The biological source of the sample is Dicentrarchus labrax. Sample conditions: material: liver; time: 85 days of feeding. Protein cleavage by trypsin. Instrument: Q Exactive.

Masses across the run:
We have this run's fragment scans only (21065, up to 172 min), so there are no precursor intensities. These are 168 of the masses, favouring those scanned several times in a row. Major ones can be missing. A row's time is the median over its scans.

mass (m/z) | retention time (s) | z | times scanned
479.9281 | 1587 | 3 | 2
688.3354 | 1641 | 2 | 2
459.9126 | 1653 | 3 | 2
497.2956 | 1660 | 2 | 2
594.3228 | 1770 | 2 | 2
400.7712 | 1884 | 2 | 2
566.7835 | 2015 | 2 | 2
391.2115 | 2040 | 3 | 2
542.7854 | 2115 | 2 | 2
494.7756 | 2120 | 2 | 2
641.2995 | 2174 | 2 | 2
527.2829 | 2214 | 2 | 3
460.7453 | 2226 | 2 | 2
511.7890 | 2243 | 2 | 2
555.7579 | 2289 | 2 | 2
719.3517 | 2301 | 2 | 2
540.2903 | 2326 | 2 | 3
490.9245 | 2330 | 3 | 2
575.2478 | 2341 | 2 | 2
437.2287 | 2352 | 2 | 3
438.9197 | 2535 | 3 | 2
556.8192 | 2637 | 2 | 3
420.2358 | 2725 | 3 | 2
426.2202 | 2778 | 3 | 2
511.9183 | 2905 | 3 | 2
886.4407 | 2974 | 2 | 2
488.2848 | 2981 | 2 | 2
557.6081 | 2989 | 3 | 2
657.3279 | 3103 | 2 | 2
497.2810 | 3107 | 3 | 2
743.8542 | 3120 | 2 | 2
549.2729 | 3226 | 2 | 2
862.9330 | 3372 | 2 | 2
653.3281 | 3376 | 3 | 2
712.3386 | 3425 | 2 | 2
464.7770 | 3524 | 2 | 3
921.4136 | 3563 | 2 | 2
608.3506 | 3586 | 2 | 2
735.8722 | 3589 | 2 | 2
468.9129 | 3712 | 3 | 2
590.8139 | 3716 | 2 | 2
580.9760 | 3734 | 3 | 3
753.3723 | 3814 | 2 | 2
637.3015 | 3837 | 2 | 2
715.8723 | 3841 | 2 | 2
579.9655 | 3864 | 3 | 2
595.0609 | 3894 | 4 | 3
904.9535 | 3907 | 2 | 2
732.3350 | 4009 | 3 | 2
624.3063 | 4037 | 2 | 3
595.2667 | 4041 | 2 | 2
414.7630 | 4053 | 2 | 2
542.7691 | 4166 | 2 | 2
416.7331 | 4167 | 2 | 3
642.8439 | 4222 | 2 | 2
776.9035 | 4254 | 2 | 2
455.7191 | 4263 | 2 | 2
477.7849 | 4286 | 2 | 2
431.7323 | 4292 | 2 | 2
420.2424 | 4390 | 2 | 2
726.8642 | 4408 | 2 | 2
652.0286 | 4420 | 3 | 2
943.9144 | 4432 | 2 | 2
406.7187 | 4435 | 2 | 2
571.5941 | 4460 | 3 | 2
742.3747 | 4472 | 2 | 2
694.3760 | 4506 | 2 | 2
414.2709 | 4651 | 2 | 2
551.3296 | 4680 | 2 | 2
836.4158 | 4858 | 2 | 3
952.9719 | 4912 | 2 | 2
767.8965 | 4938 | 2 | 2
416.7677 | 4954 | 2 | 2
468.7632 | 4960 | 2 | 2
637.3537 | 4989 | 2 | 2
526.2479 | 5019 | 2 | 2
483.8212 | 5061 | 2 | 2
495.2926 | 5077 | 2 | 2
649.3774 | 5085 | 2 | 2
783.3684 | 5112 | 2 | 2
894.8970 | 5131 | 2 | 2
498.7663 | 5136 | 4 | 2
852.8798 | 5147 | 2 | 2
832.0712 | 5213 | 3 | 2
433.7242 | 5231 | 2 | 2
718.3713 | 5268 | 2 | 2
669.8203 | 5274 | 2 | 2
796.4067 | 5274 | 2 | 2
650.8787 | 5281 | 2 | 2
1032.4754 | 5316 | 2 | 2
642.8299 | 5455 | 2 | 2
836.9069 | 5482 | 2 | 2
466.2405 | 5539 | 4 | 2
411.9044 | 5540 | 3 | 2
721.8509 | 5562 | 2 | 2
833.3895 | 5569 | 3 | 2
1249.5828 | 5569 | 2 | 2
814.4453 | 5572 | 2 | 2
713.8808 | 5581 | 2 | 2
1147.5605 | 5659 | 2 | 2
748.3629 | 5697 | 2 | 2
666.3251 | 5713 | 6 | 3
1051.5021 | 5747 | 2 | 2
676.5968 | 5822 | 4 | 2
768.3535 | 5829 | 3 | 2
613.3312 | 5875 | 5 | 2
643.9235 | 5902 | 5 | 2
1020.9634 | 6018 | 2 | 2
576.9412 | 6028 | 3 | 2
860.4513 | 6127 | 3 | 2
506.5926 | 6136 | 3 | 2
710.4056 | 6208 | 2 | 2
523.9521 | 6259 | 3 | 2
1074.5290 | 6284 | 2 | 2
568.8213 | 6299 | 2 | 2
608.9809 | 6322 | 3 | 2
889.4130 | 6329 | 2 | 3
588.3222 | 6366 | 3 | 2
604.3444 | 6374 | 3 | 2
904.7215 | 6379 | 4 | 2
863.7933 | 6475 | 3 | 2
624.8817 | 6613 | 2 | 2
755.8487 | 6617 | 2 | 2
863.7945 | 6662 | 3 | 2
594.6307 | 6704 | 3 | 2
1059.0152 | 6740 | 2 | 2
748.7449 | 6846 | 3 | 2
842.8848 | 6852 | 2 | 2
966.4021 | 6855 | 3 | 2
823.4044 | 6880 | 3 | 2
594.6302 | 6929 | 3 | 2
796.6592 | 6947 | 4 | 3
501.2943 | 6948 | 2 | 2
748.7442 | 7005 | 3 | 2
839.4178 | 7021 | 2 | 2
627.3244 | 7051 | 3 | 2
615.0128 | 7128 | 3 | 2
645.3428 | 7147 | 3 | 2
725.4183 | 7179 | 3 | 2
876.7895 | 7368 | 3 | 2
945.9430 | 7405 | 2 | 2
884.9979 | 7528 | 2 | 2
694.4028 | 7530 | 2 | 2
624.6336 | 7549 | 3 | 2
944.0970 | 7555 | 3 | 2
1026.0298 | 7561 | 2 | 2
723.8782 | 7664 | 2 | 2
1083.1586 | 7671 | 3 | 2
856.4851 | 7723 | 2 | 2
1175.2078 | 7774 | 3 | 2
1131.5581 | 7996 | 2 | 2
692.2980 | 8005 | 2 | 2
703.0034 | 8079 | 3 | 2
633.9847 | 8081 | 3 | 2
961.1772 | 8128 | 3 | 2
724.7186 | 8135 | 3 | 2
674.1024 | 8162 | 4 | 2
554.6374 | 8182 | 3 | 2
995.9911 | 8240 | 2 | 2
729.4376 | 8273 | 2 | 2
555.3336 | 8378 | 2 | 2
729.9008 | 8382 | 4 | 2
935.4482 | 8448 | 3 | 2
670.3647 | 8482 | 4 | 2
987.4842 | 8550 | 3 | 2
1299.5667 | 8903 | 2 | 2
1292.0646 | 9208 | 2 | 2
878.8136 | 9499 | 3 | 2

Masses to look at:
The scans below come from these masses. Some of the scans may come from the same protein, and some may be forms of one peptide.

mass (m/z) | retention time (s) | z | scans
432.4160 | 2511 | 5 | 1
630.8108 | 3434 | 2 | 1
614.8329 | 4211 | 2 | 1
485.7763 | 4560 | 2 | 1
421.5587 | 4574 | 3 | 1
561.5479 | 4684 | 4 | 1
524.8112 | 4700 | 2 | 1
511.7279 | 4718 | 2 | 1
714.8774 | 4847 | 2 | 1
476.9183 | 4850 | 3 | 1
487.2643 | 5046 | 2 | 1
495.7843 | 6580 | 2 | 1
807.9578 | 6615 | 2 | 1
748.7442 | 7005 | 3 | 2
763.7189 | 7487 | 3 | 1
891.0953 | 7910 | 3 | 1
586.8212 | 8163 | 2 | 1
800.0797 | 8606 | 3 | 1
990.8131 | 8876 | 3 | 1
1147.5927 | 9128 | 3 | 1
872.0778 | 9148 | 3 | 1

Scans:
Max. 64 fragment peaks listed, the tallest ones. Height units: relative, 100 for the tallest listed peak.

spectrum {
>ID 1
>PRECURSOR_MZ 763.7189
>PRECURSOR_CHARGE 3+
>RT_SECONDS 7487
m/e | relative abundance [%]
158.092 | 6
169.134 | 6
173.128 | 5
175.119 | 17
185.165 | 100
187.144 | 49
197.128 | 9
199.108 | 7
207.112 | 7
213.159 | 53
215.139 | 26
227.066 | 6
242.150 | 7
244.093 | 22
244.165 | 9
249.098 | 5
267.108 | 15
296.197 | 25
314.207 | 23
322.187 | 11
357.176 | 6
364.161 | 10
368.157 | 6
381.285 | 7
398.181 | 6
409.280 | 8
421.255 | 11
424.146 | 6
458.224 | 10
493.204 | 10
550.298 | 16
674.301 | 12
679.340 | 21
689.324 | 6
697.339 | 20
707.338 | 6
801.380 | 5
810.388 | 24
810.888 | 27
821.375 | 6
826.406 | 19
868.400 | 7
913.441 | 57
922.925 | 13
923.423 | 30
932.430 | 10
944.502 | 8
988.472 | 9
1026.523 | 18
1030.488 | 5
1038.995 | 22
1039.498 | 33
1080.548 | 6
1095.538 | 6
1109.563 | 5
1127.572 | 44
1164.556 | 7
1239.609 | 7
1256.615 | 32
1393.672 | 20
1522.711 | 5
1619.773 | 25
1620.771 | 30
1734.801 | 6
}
Ions assigned: 158.092 = y1-NH3 | 175.119 = y1 | 185.165 = a2 | 187.144 = int(LT-CO) | 197.128 = int(LT-H2O) | 213.159 = b2 | 215.139 = int(LT) | 242.150 = int(IQ) | 244.093 = int(QD) | 249.098 = int(EH-H2O) | 267.108 = int(EH) | 296.197 = b3-H2O | 314.207 = b3 | 322.187 = y2 | 357.176 = int(IQD) | 364.161 = int(PEH) | 368.157 = int(HET) | 409.280 = b4-H2O | 421.255 = y3 | 458.224 = int(TIQD) | 493.204 = int(PEHE) | 550.298 = y4 | 679.340 = y5 | 697.339 = y11++ | 707.338 = int(PEHETL) | 801.380 = y13-H2O++ | 810.388 = y13++ | 810.888 = y13++ isotope | 826.406 = y6 | 913.441 = y7 | 922.925 = y15-H2O++ | 923.423 = y15-NH3++ | 988.472 = y16++ | 1026.523 = y8 | 1030.488 = y17-NH3++ | 1038.995 = y17++ | 1039.498 = y17++ isotope | 1095.538 = y18++ | 1109.563 = y9-H2O | 1127.572 = y9 | 1256.615 = y10 | 1393.672 = y11 | 1522.711 = y12 | 1619.773 = y13 | 1620.771 = y13 isotope | 1734.801 = y14
Rank 1: VLTIQDPEHETLSFEEVFR
Match probability: 99%
Alternatives: none in contention

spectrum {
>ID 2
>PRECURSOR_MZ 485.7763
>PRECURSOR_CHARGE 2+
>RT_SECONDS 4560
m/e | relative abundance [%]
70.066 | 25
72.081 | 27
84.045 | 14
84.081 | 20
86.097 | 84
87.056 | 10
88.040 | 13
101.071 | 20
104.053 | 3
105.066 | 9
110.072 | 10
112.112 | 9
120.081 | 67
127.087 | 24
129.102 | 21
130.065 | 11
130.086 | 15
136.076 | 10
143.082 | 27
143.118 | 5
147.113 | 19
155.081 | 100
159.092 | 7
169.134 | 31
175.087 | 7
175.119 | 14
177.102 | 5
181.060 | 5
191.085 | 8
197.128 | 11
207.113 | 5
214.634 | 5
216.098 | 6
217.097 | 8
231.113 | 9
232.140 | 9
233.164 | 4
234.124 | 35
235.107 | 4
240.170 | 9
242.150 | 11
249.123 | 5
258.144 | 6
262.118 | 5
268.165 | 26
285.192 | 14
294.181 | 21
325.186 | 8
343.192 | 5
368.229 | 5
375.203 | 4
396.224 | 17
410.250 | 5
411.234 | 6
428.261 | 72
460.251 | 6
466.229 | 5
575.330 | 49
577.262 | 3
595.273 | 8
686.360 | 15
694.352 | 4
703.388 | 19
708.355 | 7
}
Ions assigned: 70.066 = Imm-P | 84.045 = Imm-Q-NH3 | 84.081 = Imm-K-NH3 | 86.097 = Imm-L/I | 101.071 = Imm-Q | 110.072 = Imm-H | 127.087 = a2 | 129.102 = y1-H2O | 130.086 = y1-NH3 | 136.076 = Imm-Y | 147.113 = y1 | 155.081 = b2 | 240.170 = a3 | 242.150 = int(LQ) | 268.165 = b3 | 368.229 = a4 | 396.224 = b4 | 575.330 = y4 | 686.360 = y5-NH3 | 703.388 = y5
Rank 1: GPLQHKYK
Match probability: 90%
Alternatives: none in contention

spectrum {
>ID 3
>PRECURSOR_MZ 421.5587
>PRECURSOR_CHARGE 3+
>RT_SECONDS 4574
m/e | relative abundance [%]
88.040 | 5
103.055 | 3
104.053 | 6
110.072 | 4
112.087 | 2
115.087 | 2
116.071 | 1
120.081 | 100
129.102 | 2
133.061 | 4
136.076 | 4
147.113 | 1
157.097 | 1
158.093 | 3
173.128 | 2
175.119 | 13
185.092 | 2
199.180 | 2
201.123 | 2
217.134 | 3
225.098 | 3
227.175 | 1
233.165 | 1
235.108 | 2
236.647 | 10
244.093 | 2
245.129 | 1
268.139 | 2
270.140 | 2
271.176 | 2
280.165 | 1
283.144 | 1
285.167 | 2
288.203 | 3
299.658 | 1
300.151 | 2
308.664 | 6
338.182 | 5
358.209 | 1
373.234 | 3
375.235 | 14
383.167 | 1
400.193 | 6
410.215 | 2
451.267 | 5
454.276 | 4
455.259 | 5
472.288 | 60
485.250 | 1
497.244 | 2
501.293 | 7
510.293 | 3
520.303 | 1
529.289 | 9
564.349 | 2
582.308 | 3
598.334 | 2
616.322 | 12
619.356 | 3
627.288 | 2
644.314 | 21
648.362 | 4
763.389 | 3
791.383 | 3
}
Ions assigned: 88.040 = a1 | 112.087 = Imm-R-NH3 | 120.081 = Imm-F | 157.097 = int(PS-CO) | 158.093 = y1-NH3 | 173.128 = int(SL-CO) | 175.119 = y1 | 185.092 = int(PS) | 201.123 = int(SL) | 217.134 = int(PF-CO) | 236.647 = y4++ | 244.093 = b2 | 245.129 = int(PF) | 271.176 = y2-NH3 | 285.167 = int(QR) | 288.203 = y2 | 358.209 = y3-NH3 | 375.235 = y3 | 383.167 = b3-NH3 | 400.193 = b3 | 454.276 = y4-H2O | 455.259 = y4-NH3 | 472.288 = y4 | 497.244 = b4 | 510.293 = y8++ | 529.289 = int(QRPF) | 616.322 = a5 | 619.356 = y5 | 627.288 = b5-NH3 | 644.314 = b5 | 763.389 = a6 | 791.383 = b6
Rank 1: DQRPFFPSLR
Match probability: 99%
Alternatives: none in contention

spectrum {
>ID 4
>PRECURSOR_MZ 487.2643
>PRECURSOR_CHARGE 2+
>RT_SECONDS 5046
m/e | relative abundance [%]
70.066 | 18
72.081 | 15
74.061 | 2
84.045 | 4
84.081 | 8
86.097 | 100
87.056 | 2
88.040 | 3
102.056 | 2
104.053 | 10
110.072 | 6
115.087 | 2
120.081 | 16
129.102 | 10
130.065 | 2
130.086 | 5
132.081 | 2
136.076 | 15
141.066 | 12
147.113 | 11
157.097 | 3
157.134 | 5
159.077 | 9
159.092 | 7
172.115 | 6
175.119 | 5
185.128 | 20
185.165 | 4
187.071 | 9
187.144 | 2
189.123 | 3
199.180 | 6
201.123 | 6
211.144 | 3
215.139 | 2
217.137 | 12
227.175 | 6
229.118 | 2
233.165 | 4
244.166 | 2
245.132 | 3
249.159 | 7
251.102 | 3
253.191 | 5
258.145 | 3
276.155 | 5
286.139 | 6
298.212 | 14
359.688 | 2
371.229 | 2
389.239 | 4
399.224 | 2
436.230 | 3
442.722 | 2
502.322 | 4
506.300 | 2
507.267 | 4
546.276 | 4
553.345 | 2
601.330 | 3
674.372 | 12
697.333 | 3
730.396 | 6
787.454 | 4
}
Ions assigned: 84.045 = Imm-E-H2O | 84.081 = Imm-K-NH3 | 86.097 = Imm-L/I | 88.040 = Imm-D | 102.056 = Imm-E | 129.102 = y1-H2O | 130.086 = y1-NH3 | 147.113 = y1 | 159.077 = a2 | 187.071 = b2 | 258.145 = y2-H2O | 276.155 = y2 | 286.139 = int(DLG) | 371.229 = y3-H2O | 389.239 = y3 | 399.224 = int(LGDL) | 502.322 = y4 | 674.372 = y6 | 787.454 = y7
Rank 1: ADLGDLLEK
Match probability: 99%
Alternatives: none in contention

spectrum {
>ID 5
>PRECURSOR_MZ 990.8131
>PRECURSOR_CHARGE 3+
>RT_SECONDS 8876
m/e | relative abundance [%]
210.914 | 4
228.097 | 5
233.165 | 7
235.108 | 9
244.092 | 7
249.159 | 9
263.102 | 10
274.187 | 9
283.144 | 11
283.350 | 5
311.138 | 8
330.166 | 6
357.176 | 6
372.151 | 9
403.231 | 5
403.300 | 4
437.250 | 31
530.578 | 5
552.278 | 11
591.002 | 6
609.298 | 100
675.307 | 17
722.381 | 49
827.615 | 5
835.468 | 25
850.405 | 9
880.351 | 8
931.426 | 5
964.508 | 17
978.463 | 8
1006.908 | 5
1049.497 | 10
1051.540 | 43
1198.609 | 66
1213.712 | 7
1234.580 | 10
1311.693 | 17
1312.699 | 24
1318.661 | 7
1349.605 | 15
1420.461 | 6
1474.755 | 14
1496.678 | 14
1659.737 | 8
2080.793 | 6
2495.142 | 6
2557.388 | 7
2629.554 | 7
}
Ions assigned: 235.108 = int(FS) | 244.092 = int(DQ) | 263.102 = int(DF) | 274.187 = y2 | 283.144 = int(FY-CO) | 311.138 = int(FY) | 330.166 = int(SEL) | 357.176 = b3 | 372.151 = int(QDQ) | 437.250 = y3 | 552.278 = y4 | 609.298 = y5 | 675.307 = b12++ | 722.381 = y6 | 835.468 = y7 | 850.405 = b7 | 964.508 = y8 | 978.463 = b8 | 1049.497 = b9 | 1051.540 = y9 | 1198.609 = y10 | 1234.580 = b11 | 1311.693 = y11 | 1312.699 = y11 isotope | 1349.605 = b12 | 1474.755 = y12 | 1496.678 = b13 | 1659.737 = b14
Rank 1: IDQLHQDQANADFYLFSELLGDYVR
Match probability: 99%
Alternatives: none in contention

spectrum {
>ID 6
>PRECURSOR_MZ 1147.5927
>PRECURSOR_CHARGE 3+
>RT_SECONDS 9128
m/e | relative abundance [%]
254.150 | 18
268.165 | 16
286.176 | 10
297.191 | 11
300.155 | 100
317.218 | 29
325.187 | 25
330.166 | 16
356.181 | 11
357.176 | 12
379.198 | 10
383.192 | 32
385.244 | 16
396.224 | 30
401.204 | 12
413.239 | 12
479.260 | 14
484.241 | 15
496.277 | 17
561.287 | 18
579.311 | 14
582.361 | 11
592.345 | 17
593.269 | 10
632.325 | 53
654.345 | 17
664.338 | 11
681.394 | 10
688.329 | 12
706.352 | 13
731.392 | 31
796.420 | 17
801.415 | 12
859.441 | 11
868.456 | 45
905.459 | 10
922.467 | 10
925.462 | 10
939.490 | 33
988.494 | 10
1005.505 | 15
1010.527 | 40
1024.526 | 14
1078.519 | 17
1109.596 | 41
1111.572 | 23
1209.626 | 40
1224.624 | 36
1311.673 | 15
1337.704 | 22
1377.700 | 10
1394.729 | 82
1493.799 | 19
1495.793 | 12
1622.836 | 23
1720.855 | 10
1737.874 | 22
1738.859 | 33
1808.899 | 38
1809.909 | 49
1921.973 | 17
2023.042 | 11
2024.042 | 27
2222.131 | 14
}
Ions assigned: 254.150 = int(PVG) | 268.165 = int(ALT-H2O) | 286.176 = int(ALT) | 300.155 = b3 | 317.218 = y3 | 325.187 = int(PVGA) | 357.176 = int(DVAA) | 385.244 = a4 | 396.224 = int(PVGAA) | 401.204 = int(DALT) | 413.239 = b4 | 496.277 = b5-H2O | 561.287 = y5 | 632.325 = y6 | 654.345 = b7-H2O | 731.392 = y7 | 801.415 = b8-H2O | 868.456 = y8 | 922.467 = y9-NH3 | 939.490 = y9 | 1005.505 = b10-H2O | 1010.527 = y10 | 1109.596 = y11 | 1111.572 = y23++ | 1209.626 = y25++ | 1224.624 = y12 | 1311.673 = y27++ | 1337.704 = y13 | 1377.700 = y14-NH3 | 1394.729 = y14 | 1493.799 = y15 | 1622.836 = y16 | 1720.855 = y17-NH3 | 1737.874 = y17 | 1808.899 = y18 | 1809.909 = y18 isotope | 1921.973 = y19 | 2023.042 = y20 | 2222.131 = y23
Rank 1: LDALTTGFGFPVGAATLADEVGIDVAAHVAEDLGK
Match probability: 99%
Alternatives: none in contention

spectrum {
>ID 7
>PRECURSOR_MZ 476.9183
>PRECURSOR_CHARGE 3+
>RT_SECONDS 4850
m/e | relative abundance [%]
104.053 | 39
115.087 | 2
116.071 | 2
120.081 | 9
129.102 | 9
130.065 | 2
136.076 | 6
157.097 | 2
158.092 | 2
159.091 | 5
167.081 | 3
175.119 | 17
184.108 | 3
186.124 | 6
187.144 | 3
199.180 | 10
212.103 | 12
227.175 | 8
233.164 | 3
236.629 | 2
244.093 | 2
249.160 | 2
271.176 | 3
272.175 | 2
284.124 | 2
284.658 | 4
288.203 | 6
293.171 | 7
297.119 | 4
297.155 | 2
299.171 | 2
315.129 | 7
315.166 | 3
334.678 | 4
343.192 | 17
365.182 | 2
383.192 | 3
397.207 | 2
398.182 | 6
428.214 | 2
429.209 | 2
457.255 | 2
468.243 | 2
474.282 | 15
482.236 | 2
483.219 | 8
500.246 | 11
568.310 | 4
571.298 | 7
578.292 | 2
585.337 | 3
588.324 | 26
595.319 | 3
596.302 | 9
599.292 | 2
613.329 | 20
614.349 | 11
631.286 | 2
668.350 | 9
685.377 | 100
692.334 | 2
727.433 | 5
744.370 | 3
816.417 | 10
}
Ions assigned: 104.053 = Imm-M | 158.092 = y1-NH3 | 159.091 = Imm-W | 175.119 = y1 | 184.108 = int(PN-CO) | 186.124 = b2 | 212.103 = int(PN) | 244.093 = int(EN) | 271.176 = y2-NH3 | 288.203 = y2 | 297.119 = int(ENA-H2O) | 297.155 = b3-H2O | 299.171 = int(NAL) | 315.129 = int(ENA) | 315.166 = b3 | 334.678 = y5-NH3++ | 343.192 = y5++ | 398.182 = int(PNW) | 428.214 = int(ENAL) | 429.209 = b4 | 457.255 = y3-NH3 | 474.282 = y3 | 482.236 = b5-H2O | 483.219 = b5-NH3 | 500.246 = b5 | 571.298 = y4-NH3 | 585.337 = a6 | 588.324 = y4 | 595.319 = b6-H2O | 596.302 = b6-NH3 | 613.329 = b6 | 668.350 = y5-NH3 | 685.377 = y5 | 744.370 = b7 | 816.417 = y6
Rank 1: GKENALMPNWLR
Match probability: 99%
Alternatives: none in contention

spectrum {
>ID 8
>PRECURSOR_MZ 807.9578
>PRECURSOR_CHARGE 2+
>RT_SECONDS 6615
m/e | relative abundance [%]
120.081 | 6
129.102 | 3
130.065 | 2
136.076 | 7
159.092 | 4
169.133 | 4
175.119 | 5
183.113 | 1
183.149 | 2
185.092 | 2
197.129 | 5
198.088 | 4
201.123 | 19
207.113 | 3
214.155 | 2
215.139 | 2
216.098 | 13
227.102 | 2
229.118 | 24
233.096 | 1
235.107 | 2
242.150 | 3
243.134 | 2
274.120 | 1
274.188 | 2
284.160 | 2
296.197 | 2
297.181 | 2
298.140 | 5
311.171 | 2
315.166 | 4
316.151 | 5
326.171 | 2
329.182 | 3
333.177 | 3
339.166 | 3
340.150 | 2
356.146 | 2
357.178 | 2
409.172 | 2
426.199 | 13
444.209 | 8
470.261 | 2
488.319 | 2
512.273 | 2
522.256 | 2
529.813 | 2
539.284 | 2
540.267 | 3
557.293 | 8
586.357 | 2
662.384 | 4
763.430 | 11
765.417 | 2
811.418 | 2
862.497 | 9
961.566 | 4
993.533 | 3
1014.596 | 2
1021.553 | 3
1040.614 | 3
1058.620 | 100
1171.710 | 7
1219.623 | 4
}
Ions assigned: 169.133 = int(PV-CO) | 175.119 = y1 | 197.129 = int(PV) | 198.088 = int(SQ-H2O) | 201.123 = a2 | 214.155 = int(QL-CO) | 215.139 = int(TI) | 216.098 = int(SQ) | 229.118 = b2 | 242.150 = int(QL) | 274.188 = y2 | 296.197 = int(PVV) | 298.140 = b3-H2O | 311.171 = int(LSQ-H2O) | 316.151 = b3 | 329.182 = int(LSQ) | 426.199 = b4-H2O | 444.209 = b4 | 488.319 = y4 | 529.813 = y10++ | 539.284 = b5-H2O | 540.267 = b5-NH3 | 557.293 = b5 | 586.357 = y11++ | 662.384 = y6 | 763.430 = y7 | 862.497 = y8 | 961.566 = y9 | 1040.614 = y10-H2O | 1058.620 = y10 | 1171.710 = y11
Rank 1: DLSQLPVVTSSTIVR
Match probability: 99%
Alternatives: none in contention

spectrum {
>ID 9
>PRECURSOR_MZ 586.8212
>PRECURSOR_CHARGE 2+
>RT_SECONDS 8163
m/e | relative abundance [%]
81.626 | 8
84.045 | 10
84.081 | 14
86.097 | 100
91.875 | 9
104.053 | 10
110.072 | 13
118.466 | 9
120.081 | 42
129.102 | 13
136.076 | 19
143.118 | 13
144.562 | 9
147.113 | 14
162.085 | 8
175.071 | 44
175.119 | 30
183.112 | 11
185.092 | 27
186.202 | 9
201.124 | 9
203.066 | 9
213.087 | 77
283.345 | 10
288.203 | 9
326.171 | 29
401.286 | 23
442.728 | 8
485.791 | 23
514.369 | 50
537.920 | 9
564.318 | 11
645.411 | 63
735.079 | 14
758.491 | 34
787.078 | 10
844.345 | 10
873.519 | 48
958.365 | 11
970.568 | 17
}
Ions assigned: 86.097 = Imm-L/I | 104.053 = Imm-M | 175.071 = a2 | 175.119 = y1 | 185.092 = int(SP) | 203.066 = b2 | 213.087 = int(PD) | 288.203 = y2 | 326.171 = int(PDL) | 401.286 = y3 | 485.791 = y8++ | 514.369 = y4 | 645.411 = y5 | 758.491 = y6 | 873.519 = y7 | 970.568 = y8
Rank 1: DSPDLMLLLR
Match probability: 99%
Alternatives: none in contention

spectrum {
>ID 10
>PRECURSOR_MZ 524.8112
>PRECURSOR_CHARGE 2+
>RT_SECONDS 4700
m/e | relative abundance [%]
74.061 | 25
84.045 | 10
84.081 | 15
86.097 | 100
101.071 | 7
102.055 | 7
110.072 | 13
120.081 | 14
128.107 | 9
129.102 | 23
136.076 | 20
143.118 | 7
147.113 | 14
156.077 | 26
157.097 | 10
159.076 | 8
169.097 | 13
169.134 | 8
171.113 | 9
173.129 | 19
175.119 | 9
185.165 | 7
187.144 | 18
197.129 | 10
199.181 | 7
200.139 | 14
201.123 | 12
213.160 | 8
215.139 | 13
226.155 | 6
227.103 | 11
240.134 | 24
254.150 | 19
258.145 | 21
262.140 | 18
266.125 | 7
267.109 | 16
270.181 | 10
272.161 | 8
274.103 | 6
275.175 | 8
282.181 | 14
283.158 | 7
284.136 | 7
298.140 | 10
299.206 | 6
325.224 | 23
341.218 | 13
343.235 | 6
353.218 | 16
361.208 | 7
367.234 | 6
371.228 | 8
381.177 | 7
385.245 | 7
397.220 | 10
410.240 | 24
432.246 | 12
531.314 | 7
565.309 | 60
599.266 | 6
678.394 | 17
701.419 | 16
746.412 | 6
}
Ions assigned: 74.061 = Imm-T | 84.045 = Imm-Q-NH3 | 86.097 = Imm-L/I | 101.071 = Imm-Q | 110.072 = Imm-H | 129.102 = a2 | 156.077 = y1 | 157.097 = b2 | 240.134 = b3-H2O | 254.150 = int(GTI-H2O) | 258.145 = b3 | 266.125 = y2-H2O | 267.109 = y2-NH3 | 272.161 = int(GTI) | 282.181 = int(LPA) | 283.158 = y5++ | 284.136 = y2 | 343.235 = a4 | 353.218 = b4-H2O | 371.228 = b4 | 385.245 = int(GTIL) | 397.220 = y3 | 410.240 = int(PALQ) | 565.309 = y5 | 678.394 = y6
Rank 1: VGTILPALQH
Match probability: 99%
Alternatives: none in contention

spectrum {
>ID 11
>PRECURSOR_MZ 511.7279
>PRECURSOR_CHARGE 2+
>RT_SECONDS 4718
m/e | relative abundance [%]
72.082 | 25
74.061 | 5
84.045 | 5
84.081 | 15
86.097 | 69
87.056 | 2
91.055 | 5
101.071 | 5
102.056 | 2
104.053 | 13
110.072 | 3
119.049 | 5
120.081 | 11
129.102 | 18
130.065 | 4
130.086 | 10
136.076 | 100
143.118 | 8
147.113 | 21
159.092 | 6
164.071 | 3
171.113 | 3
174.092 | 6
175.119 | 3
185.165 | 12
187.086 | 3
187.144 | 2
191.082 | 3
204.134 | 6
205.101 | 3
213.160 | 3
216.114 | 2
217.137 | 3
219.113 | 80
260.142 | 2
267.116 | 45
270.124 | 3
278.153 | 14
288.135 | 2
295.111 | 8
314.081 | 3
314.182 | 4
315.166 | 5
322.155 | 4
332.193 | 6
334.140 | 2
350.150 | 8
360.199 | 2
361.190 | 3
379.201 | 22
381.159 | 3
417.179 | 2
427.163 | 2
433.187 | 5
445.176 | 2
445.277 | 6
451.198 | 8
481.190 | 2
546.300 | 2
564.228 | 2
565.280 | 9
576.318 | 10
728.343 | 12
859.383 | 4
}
Ions assigned: 74.061 = Imm-T | 84.081 = Imm-K-NH3 | 104.053 = Imm-M | 129.102 = y1-H2O | 130.086 = y1-NH3 | 136.076 = Imm-Y | 147.113 = y1 | 159.092 = Imm-W | 260.142 = y2-H2O | 267.116 = a2 | 270.124 = int(WT-H2O) | 278.153 = y2 | 288.135 = int(WT) | 295.111 = b2 | 322.155 = int(YW-CO) | 350.150 = int(YW) | 361.190 = y3-H2O | 379.201 = y3 | 433.187 = int(YWT-H2O) | 451.198 = int(YWT) | 481.190 = int(MYW) | 565.280 = y4 | 728.343 = y5 | 859.383 = y6
Rank 1: YMYWTMK
Match probability: 99%
Alternatives: none in contention

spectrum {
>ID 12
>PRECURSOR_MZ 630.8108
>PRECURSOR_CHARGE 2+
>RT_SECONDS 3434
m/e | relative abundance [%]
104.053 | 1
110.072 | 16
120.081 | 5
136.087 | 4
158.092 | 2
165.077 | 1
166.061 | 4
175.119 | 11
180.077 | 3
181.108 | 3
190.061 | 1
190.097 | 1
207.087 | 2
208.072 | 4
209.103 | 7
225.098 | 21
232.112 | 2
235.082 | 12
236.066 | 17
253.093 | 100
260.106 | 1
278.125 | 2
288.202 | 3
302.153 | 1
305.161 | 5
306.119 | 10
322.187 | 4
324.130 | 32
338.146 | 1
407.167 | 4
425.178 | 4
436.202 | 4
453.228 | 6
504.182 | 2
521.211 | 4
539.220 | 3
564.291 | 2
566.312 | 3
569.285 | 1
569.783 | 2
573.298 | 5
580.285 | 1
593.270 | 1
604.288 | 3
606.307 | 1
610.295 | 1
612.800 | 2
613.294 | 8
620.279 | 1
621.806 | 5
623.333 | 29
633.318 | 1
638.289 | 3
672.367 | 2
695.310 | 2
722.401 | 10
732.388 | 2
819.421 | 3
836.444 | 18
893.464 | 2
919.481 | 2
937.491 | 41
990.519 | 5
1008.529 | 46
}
Ions assigned: 104.053 = Imm-M | 110.072 = Imm-H | 120.081 = Imm-F | 158.092 = y1-NH3 | 175.119 = y1 | 181.108 = int(HA-CO) | 209.103 = int(HA) | 225.098 = a2 | 235.082 = b2-H2O | 253.093 = b2 | 302.153 = int(GIM) | 305.161 = y2-NH3 | 306.119 = b3-H2O | 322.187 = y2 | 324.130 = b3 | 407.167 = b4-H2O | 425.178 = b4 | 436.202 = y3-NH3 | 453.228 = y3 | 521.211 = b5-H2O | 539.220 = b5 | 564.291 = y10-H2O++ | 566.312 = y4 | 573.298 = y10++ | 606.307 = y5-NH3 | 610.295 = a6 | 620.279 = b6-H2O | 621.806 = parent-H2O++ | 623.333 = y5 | 638.289 = b6 | 695.310 = b7 | 722.401 = y6 | 819.421 = y7-NH3 | 836.444 = y7 | 919.481 = y8-H2O | 937.491 = y8 | 990.519 = y9-H2O | 1008.529 = y9
Rank 1: DHATNVGIMFR
Match probability: 99%
Alternatives: none in contention

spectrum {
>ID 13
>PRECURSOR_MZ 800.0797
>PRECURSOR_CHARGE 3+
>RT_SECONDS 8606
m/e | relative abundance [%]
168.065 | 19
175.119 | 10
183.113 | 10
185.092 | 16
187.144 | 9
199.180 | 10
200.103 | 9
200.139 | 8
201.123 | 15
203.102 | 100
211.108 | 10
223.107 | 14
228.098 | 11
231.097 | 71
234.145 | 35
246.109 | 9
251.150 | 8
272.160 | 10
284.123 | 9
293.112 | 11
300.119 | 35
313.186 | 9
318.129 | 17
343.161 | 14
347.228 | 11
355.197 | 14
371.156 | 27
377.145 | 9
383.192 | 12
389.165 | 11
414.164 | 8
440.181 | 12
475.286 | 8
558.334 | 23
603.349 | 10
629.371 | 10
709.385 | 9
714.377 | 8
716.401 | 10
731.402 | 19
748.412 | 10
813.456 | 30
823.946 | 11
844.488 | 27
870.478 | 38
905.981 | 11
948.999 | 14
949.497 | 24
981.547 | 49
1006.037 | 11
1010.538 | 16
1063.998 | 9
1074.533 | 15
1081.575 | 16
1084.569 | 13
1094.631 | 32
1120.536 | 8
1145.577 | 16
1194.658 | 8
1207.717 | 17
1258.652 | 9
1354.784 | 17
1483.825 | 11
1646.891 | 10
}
Ions assigned: 183.113 = int(LS-H2O) | 201.123 = int(LS) | 203.102 = a2 | 231.097 = b2 | 234.145 = y2 | 251.150 = int(LH) | 272.160 = int(SAL) | 293.112 = int(YE) | 300.119 = b3-H2O | 318.129 = b3 | 347.228 = y3 | 371.156 = b4-H2O | 389.165 = b4 | 414.164 = int(SYY) | 440.181 = int(YEF) | 475.286 = y4 | 603.349 = y5 | 714.377 = y6-NH3 | 731.402 = y6 | 823.946 = y13++ | 844.488 = y7 | 948.999 = y15++ | 949.497 = y15++ isotope | 981.547 = y8 | 1074.533 = b18-NH3++ | 1084.569 = y18++ | 1094.631 = y9 | 1207.717 = y10 | 1354.784 = y11 | 1483.825 = y12 | 1646.891 = y13
Rank 1: TESALSYYEFLLHLQQQISK
Match probability: 99%
Alternatives: none in contention

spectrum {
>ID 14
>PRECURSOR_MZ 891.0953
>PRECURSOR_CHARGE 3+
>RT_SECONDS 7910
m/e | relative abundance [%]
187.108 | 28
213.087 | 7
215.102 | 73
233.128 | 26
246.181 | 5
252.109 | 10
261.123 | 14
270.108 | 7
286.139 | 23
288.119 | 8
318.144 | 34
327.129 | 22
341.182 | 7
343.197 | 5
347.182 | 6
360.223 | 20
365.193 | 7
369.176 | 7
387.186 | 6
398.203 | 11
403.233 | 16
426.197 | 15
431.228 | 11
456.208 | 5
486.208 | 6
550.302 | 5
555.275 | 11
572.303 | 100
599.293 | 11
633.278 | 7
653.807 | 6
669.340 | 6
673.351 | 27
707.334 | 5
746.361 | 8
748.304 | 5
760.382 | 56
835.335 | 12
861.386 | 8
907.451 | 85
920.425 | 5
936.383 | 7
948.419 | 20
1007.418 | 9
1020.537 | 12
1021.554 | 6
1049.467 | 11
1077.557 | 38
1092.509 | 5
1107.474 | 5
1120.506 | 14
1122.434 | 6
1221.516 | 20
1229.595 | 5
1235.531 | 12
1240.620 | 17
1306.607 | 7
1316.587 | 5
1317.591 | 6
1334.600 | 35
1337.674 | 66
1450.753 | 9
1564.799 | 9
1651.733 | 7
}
Ions assigned: 187.108 = a2 | 213.087 = int(PD) | 215.102 = b2 | 233.128 = int(PY-CO) | 246.181 = y2 | 252.109 = int(HN) | 261.123 = int(PY) | 270.108 = int(DAT-H2O) | 286.139 = b3 | 288.119 = int(DAT) | 318.144 = int(PYG) | 327.129 = int(PDN) | 343.197 = y3-NH3 | 360.223 = y3 | 365.193 = int(HNL) | 369.176 = b4-H2O | 387.186 = b4 | 426.197 = int(PDNV) | 431.228 = int(LPYG) | 456.208 = b5-H2O | 486.208 = int(SFHN) | 555.275 = y5-NH3 | 572.303 = y5 | 669.340 = y12++ | 673.351 = y6 | 760.382 = y7 | 907.451 = y8 | 1020.537 = y9 | 1077.557 = y10 | 1107.474 = b10 | 1221.516 = b11 | 1240.620 = y11 | 1306.607 = a12 | 1316.587 = b12-H2O | 1317.591 = b12-H2O isotope | 1334.600 = b12 | 1337.674 = y12 | 1450.753 = y13 | 1564.799 = y14 | 1651.733 = b15
Rank 1: VDATSDFSFHNLPYGIFSTPDNVK
Match probability: 99%
Alternatives: none in contention

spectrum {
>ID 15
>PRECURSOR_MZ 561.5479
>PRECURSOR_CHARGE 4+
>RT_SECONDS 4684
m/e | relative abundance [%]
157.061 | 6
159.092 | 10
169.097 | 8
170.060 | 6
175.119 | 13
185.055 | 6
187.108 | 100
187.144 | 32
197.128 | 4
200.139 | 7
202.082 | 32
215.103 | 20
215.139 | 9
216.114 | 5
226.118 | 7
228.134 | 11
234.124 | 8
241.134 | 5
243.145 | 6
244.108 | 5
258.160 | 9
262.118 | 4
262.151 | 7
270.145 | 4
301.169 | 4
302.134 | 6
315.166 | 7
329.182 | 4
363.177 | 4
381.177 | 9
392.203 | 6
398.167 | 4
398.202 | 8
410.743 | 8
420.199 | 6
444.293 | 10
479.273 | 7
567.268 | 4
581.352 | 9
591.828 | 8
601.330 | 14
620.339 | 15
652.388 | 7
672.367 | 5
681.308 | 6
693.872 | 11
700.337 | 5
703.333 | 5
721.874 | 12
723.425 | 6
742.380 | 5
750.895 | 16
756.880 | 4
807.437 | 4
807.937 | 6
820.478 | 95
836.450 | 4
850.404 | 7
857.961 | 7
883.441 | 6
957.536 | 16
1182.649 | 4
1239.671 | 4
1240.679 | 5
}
Ions assigned: 169.097 = int(PA) | 175.119 = y1 | 187.108 = a2 | 187.144 = int(LT-CO) | 197.128 = int(LT-H2O) | 200.139 = int(NL-CO) | 202.082 = int(SN) | 215.103 = b2 | 215.139 = int(LT) | 226.118 = int(PQ) | 228.134 = int(NL) | 234.124 = int(NF-CO) | 262.118 = int(NF) | 302.134 = b3 | 315.166 = int(SNL) | 329.182 = int(NLT) | 363.177 = int(PQH) | 398.167 = b4-H2O | 410.743 = y8++ | 420.199 = int(GPQH) | 444.293 = y4 | 479.273 = y9++ | 581.352 = y5 | 591.828 = y11++ | 620.339 = y12++ | 652.388 = y6 | 693.872 = y13++ | 723.425 = y7 | 742.380 = y14-NH3++ | 750.895 = y14++ | 807.437 = y15++ | 807.937 = y15++ isotope | 820.478 = y8 | 857.961 = y16++ | 957.536 = y9 | 1182.649 = y11 | 1239.671 = y12 | 1240.679 = y12 isotope
Rank 1: DVSNLTINFGPQHPAAHGVLR
Match probability: 99%
Alternatives: none in contention

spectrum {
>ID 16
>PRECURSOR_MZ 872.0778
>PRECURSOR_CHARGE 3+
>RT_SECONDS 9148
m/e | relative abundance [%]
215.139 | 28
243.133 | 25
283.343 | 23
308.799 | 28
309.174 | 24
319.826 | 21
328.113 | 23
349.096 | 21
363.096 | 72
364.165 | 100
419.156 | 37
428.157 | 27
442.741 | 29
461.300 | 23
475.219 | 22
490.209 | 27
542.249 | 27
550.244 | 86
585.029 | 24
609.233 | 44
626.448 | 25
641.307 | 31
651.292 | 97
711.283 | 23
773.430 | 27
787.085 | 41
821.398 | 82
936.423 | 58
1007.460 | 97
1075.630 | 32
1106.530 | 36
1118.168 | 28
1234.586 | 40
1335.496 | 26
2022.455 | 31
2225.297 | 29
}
Ions assigned: 215.139 = int(TL) | 243.133 = int(LE) | 363.096 = b3 | 364.165 = y3 | 550.244 = y4 | 609.233 = b5 | 651.292 = y5 | 821.398 = y7 | 936.423 = y8 | 1007.460 = y9 | 1106.530 = y10 | 1234.586 = y12
Rank 1: SDC(cam)FVTLEDTVLGAVADGLTWC(cam)GK
Match probability: 90%
Alternatives: none in contention

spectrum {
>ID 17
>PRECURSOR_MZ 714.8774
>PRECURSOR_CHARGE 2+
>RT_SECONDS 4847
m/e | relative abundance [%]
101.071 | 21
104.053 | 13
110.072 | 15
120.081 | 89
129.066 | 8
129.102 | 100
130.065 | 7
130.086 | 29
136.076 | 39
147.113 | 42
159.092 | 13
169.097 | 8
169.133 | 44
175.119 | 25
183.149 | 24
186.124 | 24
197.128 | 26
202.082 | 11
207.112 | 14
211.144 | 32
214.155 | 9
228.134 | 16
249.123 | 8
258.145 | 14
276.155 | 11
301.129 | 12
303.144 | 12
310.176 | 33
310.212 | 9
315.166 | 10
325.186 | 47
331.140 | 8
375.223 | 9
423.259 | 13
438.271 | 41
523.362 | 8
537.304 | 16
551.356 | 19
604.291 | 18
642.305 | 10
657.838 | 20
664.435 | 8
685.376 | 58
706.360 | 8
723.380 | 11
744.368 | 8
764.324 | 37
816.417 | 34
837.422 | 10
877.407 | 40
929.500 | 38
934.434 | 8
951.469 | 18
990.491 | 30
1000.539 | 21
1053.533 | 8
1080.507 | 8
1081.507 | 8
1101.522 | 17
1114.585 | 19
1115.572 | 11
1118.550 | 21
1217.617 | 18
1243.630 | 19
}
Same neutral mass as scan 7, in a different charge state and at about the same time. The peaks in common include that scan's b2, b3, b7, y1, y5 and y6.
Ions assigned: 104.053 = Imm-M | 159.092 = Imm-W | 169.097 = b2-NH3 | 175.119 = y1 | 186.124 = b2 | 315.166 = b3 | 685.376 = y5 | 706.360 = parent-NH3++ | 744.368 = b7 | 816.417 = y6 | 929.500 = y7 | 1000.539 = y8 | 1114.585 = y9 | 1243.630 = y10
Rank 1: GKENALMPNWLR
Match probability: 95%
Alternatives: none in contention
Probably mixed in: IPVQLLC(cam)GGDVEK, charge 2, m/z 714.38; its peaks: 147.113 = y1 | 211.144 = b2 | 276.155 = y2 | 310.212 = b3 | 375.223 = y3 | 438.271 = b4 | 551.356 = b5 | 604.291 = y6 | 664.435 = b6 | 764.324 = y7 | 877.407 = y8 | 990.491 = y9 | 1053.533 = b10 | 1118.550 = y10 | 1217.617 = y11

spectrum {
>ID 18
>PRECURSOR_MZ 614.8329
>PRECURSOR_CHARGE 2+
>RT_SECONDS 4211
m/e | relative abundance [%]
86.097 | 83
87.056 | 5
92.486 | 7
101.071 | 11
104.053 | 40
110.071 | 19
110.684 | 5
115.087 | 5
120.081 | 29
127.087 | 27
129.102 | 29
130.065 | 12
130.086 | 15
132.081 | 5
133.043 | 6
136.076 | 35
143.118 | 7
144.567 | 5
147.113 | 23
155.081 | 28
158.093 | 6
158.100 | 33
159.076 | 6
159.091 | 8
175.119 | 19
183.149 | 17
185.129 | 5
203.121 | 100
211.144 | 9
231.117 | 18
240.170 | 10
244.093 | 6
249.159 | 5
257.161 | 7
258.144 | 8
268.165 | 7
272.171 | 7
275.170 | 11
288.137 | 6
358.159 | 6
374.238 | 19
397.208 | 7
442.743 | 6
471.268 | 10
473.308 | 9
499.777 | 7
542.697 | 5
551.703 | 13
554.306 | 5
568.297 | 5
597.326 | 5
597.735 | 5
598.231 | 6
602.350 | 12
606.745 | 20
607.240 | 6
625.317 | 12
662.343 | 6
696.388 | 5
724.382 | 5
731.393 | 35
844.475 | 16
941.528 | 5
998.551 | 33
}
Ions assigned: 86.097 = Imm-L/I | 101.071 = Imm-Q | 104.053 = Imm-M | 127.087 = int(GP-CO) | 129.102 = y1-H2O | 130.086 = y1-NH3 | 147.113 = y1 | 155.081 = int(GP) | 183.149 = int(PI-CO) | 203.121 = a2 | 211.144 = int(PI) | 231.117 = b2 | 257.161 = y2-H2O | 258.144 = y2-NH3 | 268.165 = int(GPI) | 275.170 = y2 | 288.137 = b3 | 358.159 = int(EEV) | 374.238 = y3 | 397.208 = int(GPIE) | 471.268 = y8++ | 473.308 = y4 | 499.777 = y9++ | 568.297 = int(PIEEV) | 602.350 = y5 | 731.393 = y6 | 844.475 = y7 | 941.528 = y8 | 998.551 = y9
Rank 1: MVGPIEEVVQK
Match probability: 99%
Alternatives: none in contention

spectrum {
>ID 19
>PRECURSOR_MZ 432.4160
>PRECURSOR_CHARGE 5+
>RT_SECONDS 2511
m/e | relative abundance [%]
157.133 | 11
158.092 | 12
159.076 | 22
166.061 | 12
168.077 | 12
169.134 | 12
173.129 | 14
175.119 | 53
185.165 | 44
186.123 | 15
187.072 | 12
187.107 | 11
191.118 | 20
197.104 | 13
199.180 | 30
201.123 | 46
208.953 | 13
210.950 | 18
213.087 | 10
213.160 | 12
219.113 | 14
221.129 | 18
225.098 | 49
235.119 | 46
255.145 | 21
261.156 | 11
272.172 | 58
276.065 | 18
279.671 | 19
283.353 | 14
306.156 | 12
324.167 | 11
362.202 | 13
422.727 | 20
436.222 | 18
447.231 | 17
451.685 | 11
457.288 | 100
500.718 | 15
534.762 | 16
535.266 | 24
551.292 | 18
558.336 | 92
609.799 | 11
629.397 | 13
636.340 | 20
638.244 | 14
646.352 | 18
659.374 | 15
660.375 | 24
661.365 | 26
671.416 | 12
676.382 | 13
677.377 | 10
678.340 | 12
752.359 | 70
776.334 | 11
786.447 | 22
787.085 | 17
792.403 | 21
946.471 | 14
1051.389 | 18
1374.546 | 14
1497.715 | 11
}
Ions assigned: 158.092 = y1-NH3 | 175.119 = y1 | 185.165 = a2 | 213.160 = b2 | 255.145 = y2-NH3 | 272.172 = y2 | 279.671 = y5++ | 306.156 = int(VSH-H2O) | 324.167 = int(VSH) | 457.288 = y4 | 558.336 = y5 | 671.416 = y6 | 786.447 = y7 | 946.471 = y8
Rank 1: LVSHFYGHGDVC(cam)DLTGKPR
Match probability: 90%
Alternatives: none in contention

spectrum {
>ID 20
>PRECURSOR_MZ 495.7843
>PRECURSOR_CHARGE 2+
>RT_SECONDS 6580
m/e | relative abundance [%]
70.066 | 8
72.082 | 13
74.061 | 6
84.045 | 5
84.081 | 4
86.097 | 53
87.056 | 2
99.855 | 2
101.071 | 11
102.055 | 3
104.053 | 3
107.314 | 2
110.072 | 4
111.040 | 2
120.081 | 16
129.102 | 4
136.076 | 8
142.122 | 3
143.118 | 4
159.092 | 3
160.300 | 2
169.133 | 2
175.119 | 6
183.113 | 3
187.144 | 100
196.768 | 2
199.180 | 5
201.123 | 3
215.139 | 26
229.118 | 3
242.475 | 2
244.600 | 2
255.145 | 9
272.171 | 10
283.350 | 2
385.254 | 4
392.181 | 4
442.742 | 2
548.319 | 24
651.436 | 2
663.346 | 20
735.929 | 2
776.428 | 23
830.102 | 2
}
Ions assigned: 70.066 = Imm-P | 74.061 = a1 | 86.097 = Imm-L/I | 136.076 = Imm-Y | 175.119 = y1 | 187.144 = a2 | 201.123 = int(LD-CO) | 215.139 = b2 | 229.118 = int(LD) | 255.145 = y2-NH3 | 272.171 = y2 | 385.254 = y3 | 392.181 = int(LDY) | 548.319 = y4 | 663.346 = y5 | 776.428 = y6
Rank 1: TLLDYLPR
Match probability: 99%
Alternatives: none in contention

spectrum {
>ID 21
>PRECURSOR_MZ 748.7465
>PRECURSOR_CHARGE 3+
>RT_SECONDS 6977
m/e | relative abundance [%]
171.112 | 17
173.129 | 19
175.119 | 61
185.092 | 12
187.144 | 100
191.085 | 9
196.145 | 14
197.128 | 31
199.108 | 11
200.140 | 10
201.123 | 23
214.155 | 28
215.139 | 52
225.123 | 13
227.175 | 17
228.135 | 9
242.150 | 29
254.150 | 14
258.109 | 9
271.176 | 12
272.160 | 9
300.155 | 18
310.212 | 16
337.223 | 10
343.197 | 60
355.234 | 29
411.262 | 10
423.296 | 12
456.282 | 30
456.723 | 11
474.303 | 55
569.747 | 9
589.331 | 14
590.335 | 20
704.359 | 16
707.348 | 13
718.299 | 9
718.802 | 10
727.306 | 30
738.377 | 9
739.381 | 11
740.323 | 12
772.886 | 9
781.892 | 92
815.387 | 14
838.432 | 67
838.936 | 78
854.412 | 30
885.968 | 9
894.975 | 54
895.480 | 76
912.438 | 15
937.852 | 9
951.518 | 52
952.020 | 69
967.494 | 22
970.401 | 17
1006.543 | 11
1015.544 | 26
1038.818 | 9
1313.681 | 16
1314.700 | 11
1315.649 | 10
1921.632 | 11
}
Ions assigned: 173.129 = int(LS-CO) | 175.119 = y1 | 187.144 = a2 | 197.128 = b2-H2O | 201.123 = int(LS) | 214.155 = int(LQ-CO) | 215.139 = b2 | 227.175 = int(LL) | 242.150 = int(LQ) | 254.150 = int(LSA-H2O) | 271.176 = y2-NH3 | 272.160 = int(LSA) | 343.197 = b3 | 355.234 = int(LQL) | 456.282 = b4 | 474.303 = y4 | 589.331 = y5 | 704.359 = y6 | 738.377 = y13++ | 772.886 = y14-H2O++ | 781.892 = y14++ | 838.432 = y15++ | 838.936 = y15++ isotope | 885.968 = b16++ | 894.975 = y16++ | 895.480 = y16++ isotope | 951.518 = y17++ | 952.020 = y17++ isotope | 1006.543 = y18-H2O++ | 1015.544 = y18++
Rank 1: TLQLLLSANESTLRDDVSLR
Match probability: 99%
Alternatives: none in contention

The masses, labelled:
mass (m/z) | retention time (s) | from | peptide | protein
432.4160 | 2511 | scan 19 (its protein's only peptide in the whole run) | LVSHFYGHGDVC(cam)DLTGKPR | erlec1 (rests on one peptide)
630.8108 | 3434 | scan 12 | DHATNVGIMFR | fah
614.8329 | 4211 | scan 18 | MVGPIEEVVQK | ATP synthase subunit beta (A0A8C4HFH1)
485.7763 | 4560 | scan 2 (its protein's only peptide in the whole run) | GPLQHKYK | kmt2ba (rests on one peptide)
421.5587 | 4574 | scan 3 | DQRPFFPSLR | sec24a
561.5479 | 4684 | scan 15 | DVSNLTINFGPQHPAAHGVLR | ndufs2
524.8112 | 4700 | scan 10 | VGTILPALQH | fah
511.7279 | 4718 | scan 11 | YMYWTMK | fah
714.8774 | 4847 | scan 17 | GKENALMPNWLR | fah
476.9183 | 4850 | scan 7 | GKENALMPNWLR | fah
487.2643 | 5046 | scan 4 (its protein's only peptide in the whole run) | ADLGDLLEK | poglut2 (rests on one peptide)
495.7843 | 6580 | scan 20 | TLLDYLPR | sec24c
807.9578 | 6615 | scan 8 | DLSQLPVVTSSTIVR | sec24a
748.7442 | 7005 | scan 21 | TLQLLLSANESTLRDDVSLR | fah
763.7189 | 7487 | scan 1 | VLTIQDPEHETLSFEEVFR | gda
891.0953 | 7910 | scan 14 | VDATSDFSFHNLPYGIFSTPDNVK | fah
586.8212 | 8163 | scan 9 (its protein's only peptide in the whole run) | DSPDLMLLLR | Negative elongation factor complex member B (A0A8C4NTI6) (rests on one peptide)
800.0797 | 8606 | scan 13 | TESALSYYEFLLHLQQQISK | sec24a
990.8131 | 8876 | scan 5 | IDQLHQDQANADFYLFSELLGDYVR | snx2
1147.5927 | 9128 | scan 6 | LDALTTGFGFPVGAATLADEVGIDVAAHVAEDLGK | Trifunctional enzyme subunit alpha, mitochondrial (A0A8C4H9J1)
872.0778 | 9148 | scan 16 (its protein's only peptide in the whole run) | SDC(cam)FVTLEDTVLGAVADGLTWC(cam)GK | ADP-ribosyl cyclase/cyclic ADP-ribose hydrolase (A0A8P4GLJ4) (rests on one peptide)

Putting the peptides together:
- Scans 3, 8 and 13: 3 peptides of SEC24 homolog A, COPII coat complex component (sec24a, A0A8C4GNT7). These scans cover residues 495-509, 1124-1133 and 1154-1173 of its 1173 residues.
- Scans 7, 10, 11, 12, 14, 17 and 21: 6 peptides of Fumarylacetoacetase (fah, A0A8C4E9U9). These scans cover residues 27-50, 105-124, 152-174, 341-347 and 429-438 of its 438 residues.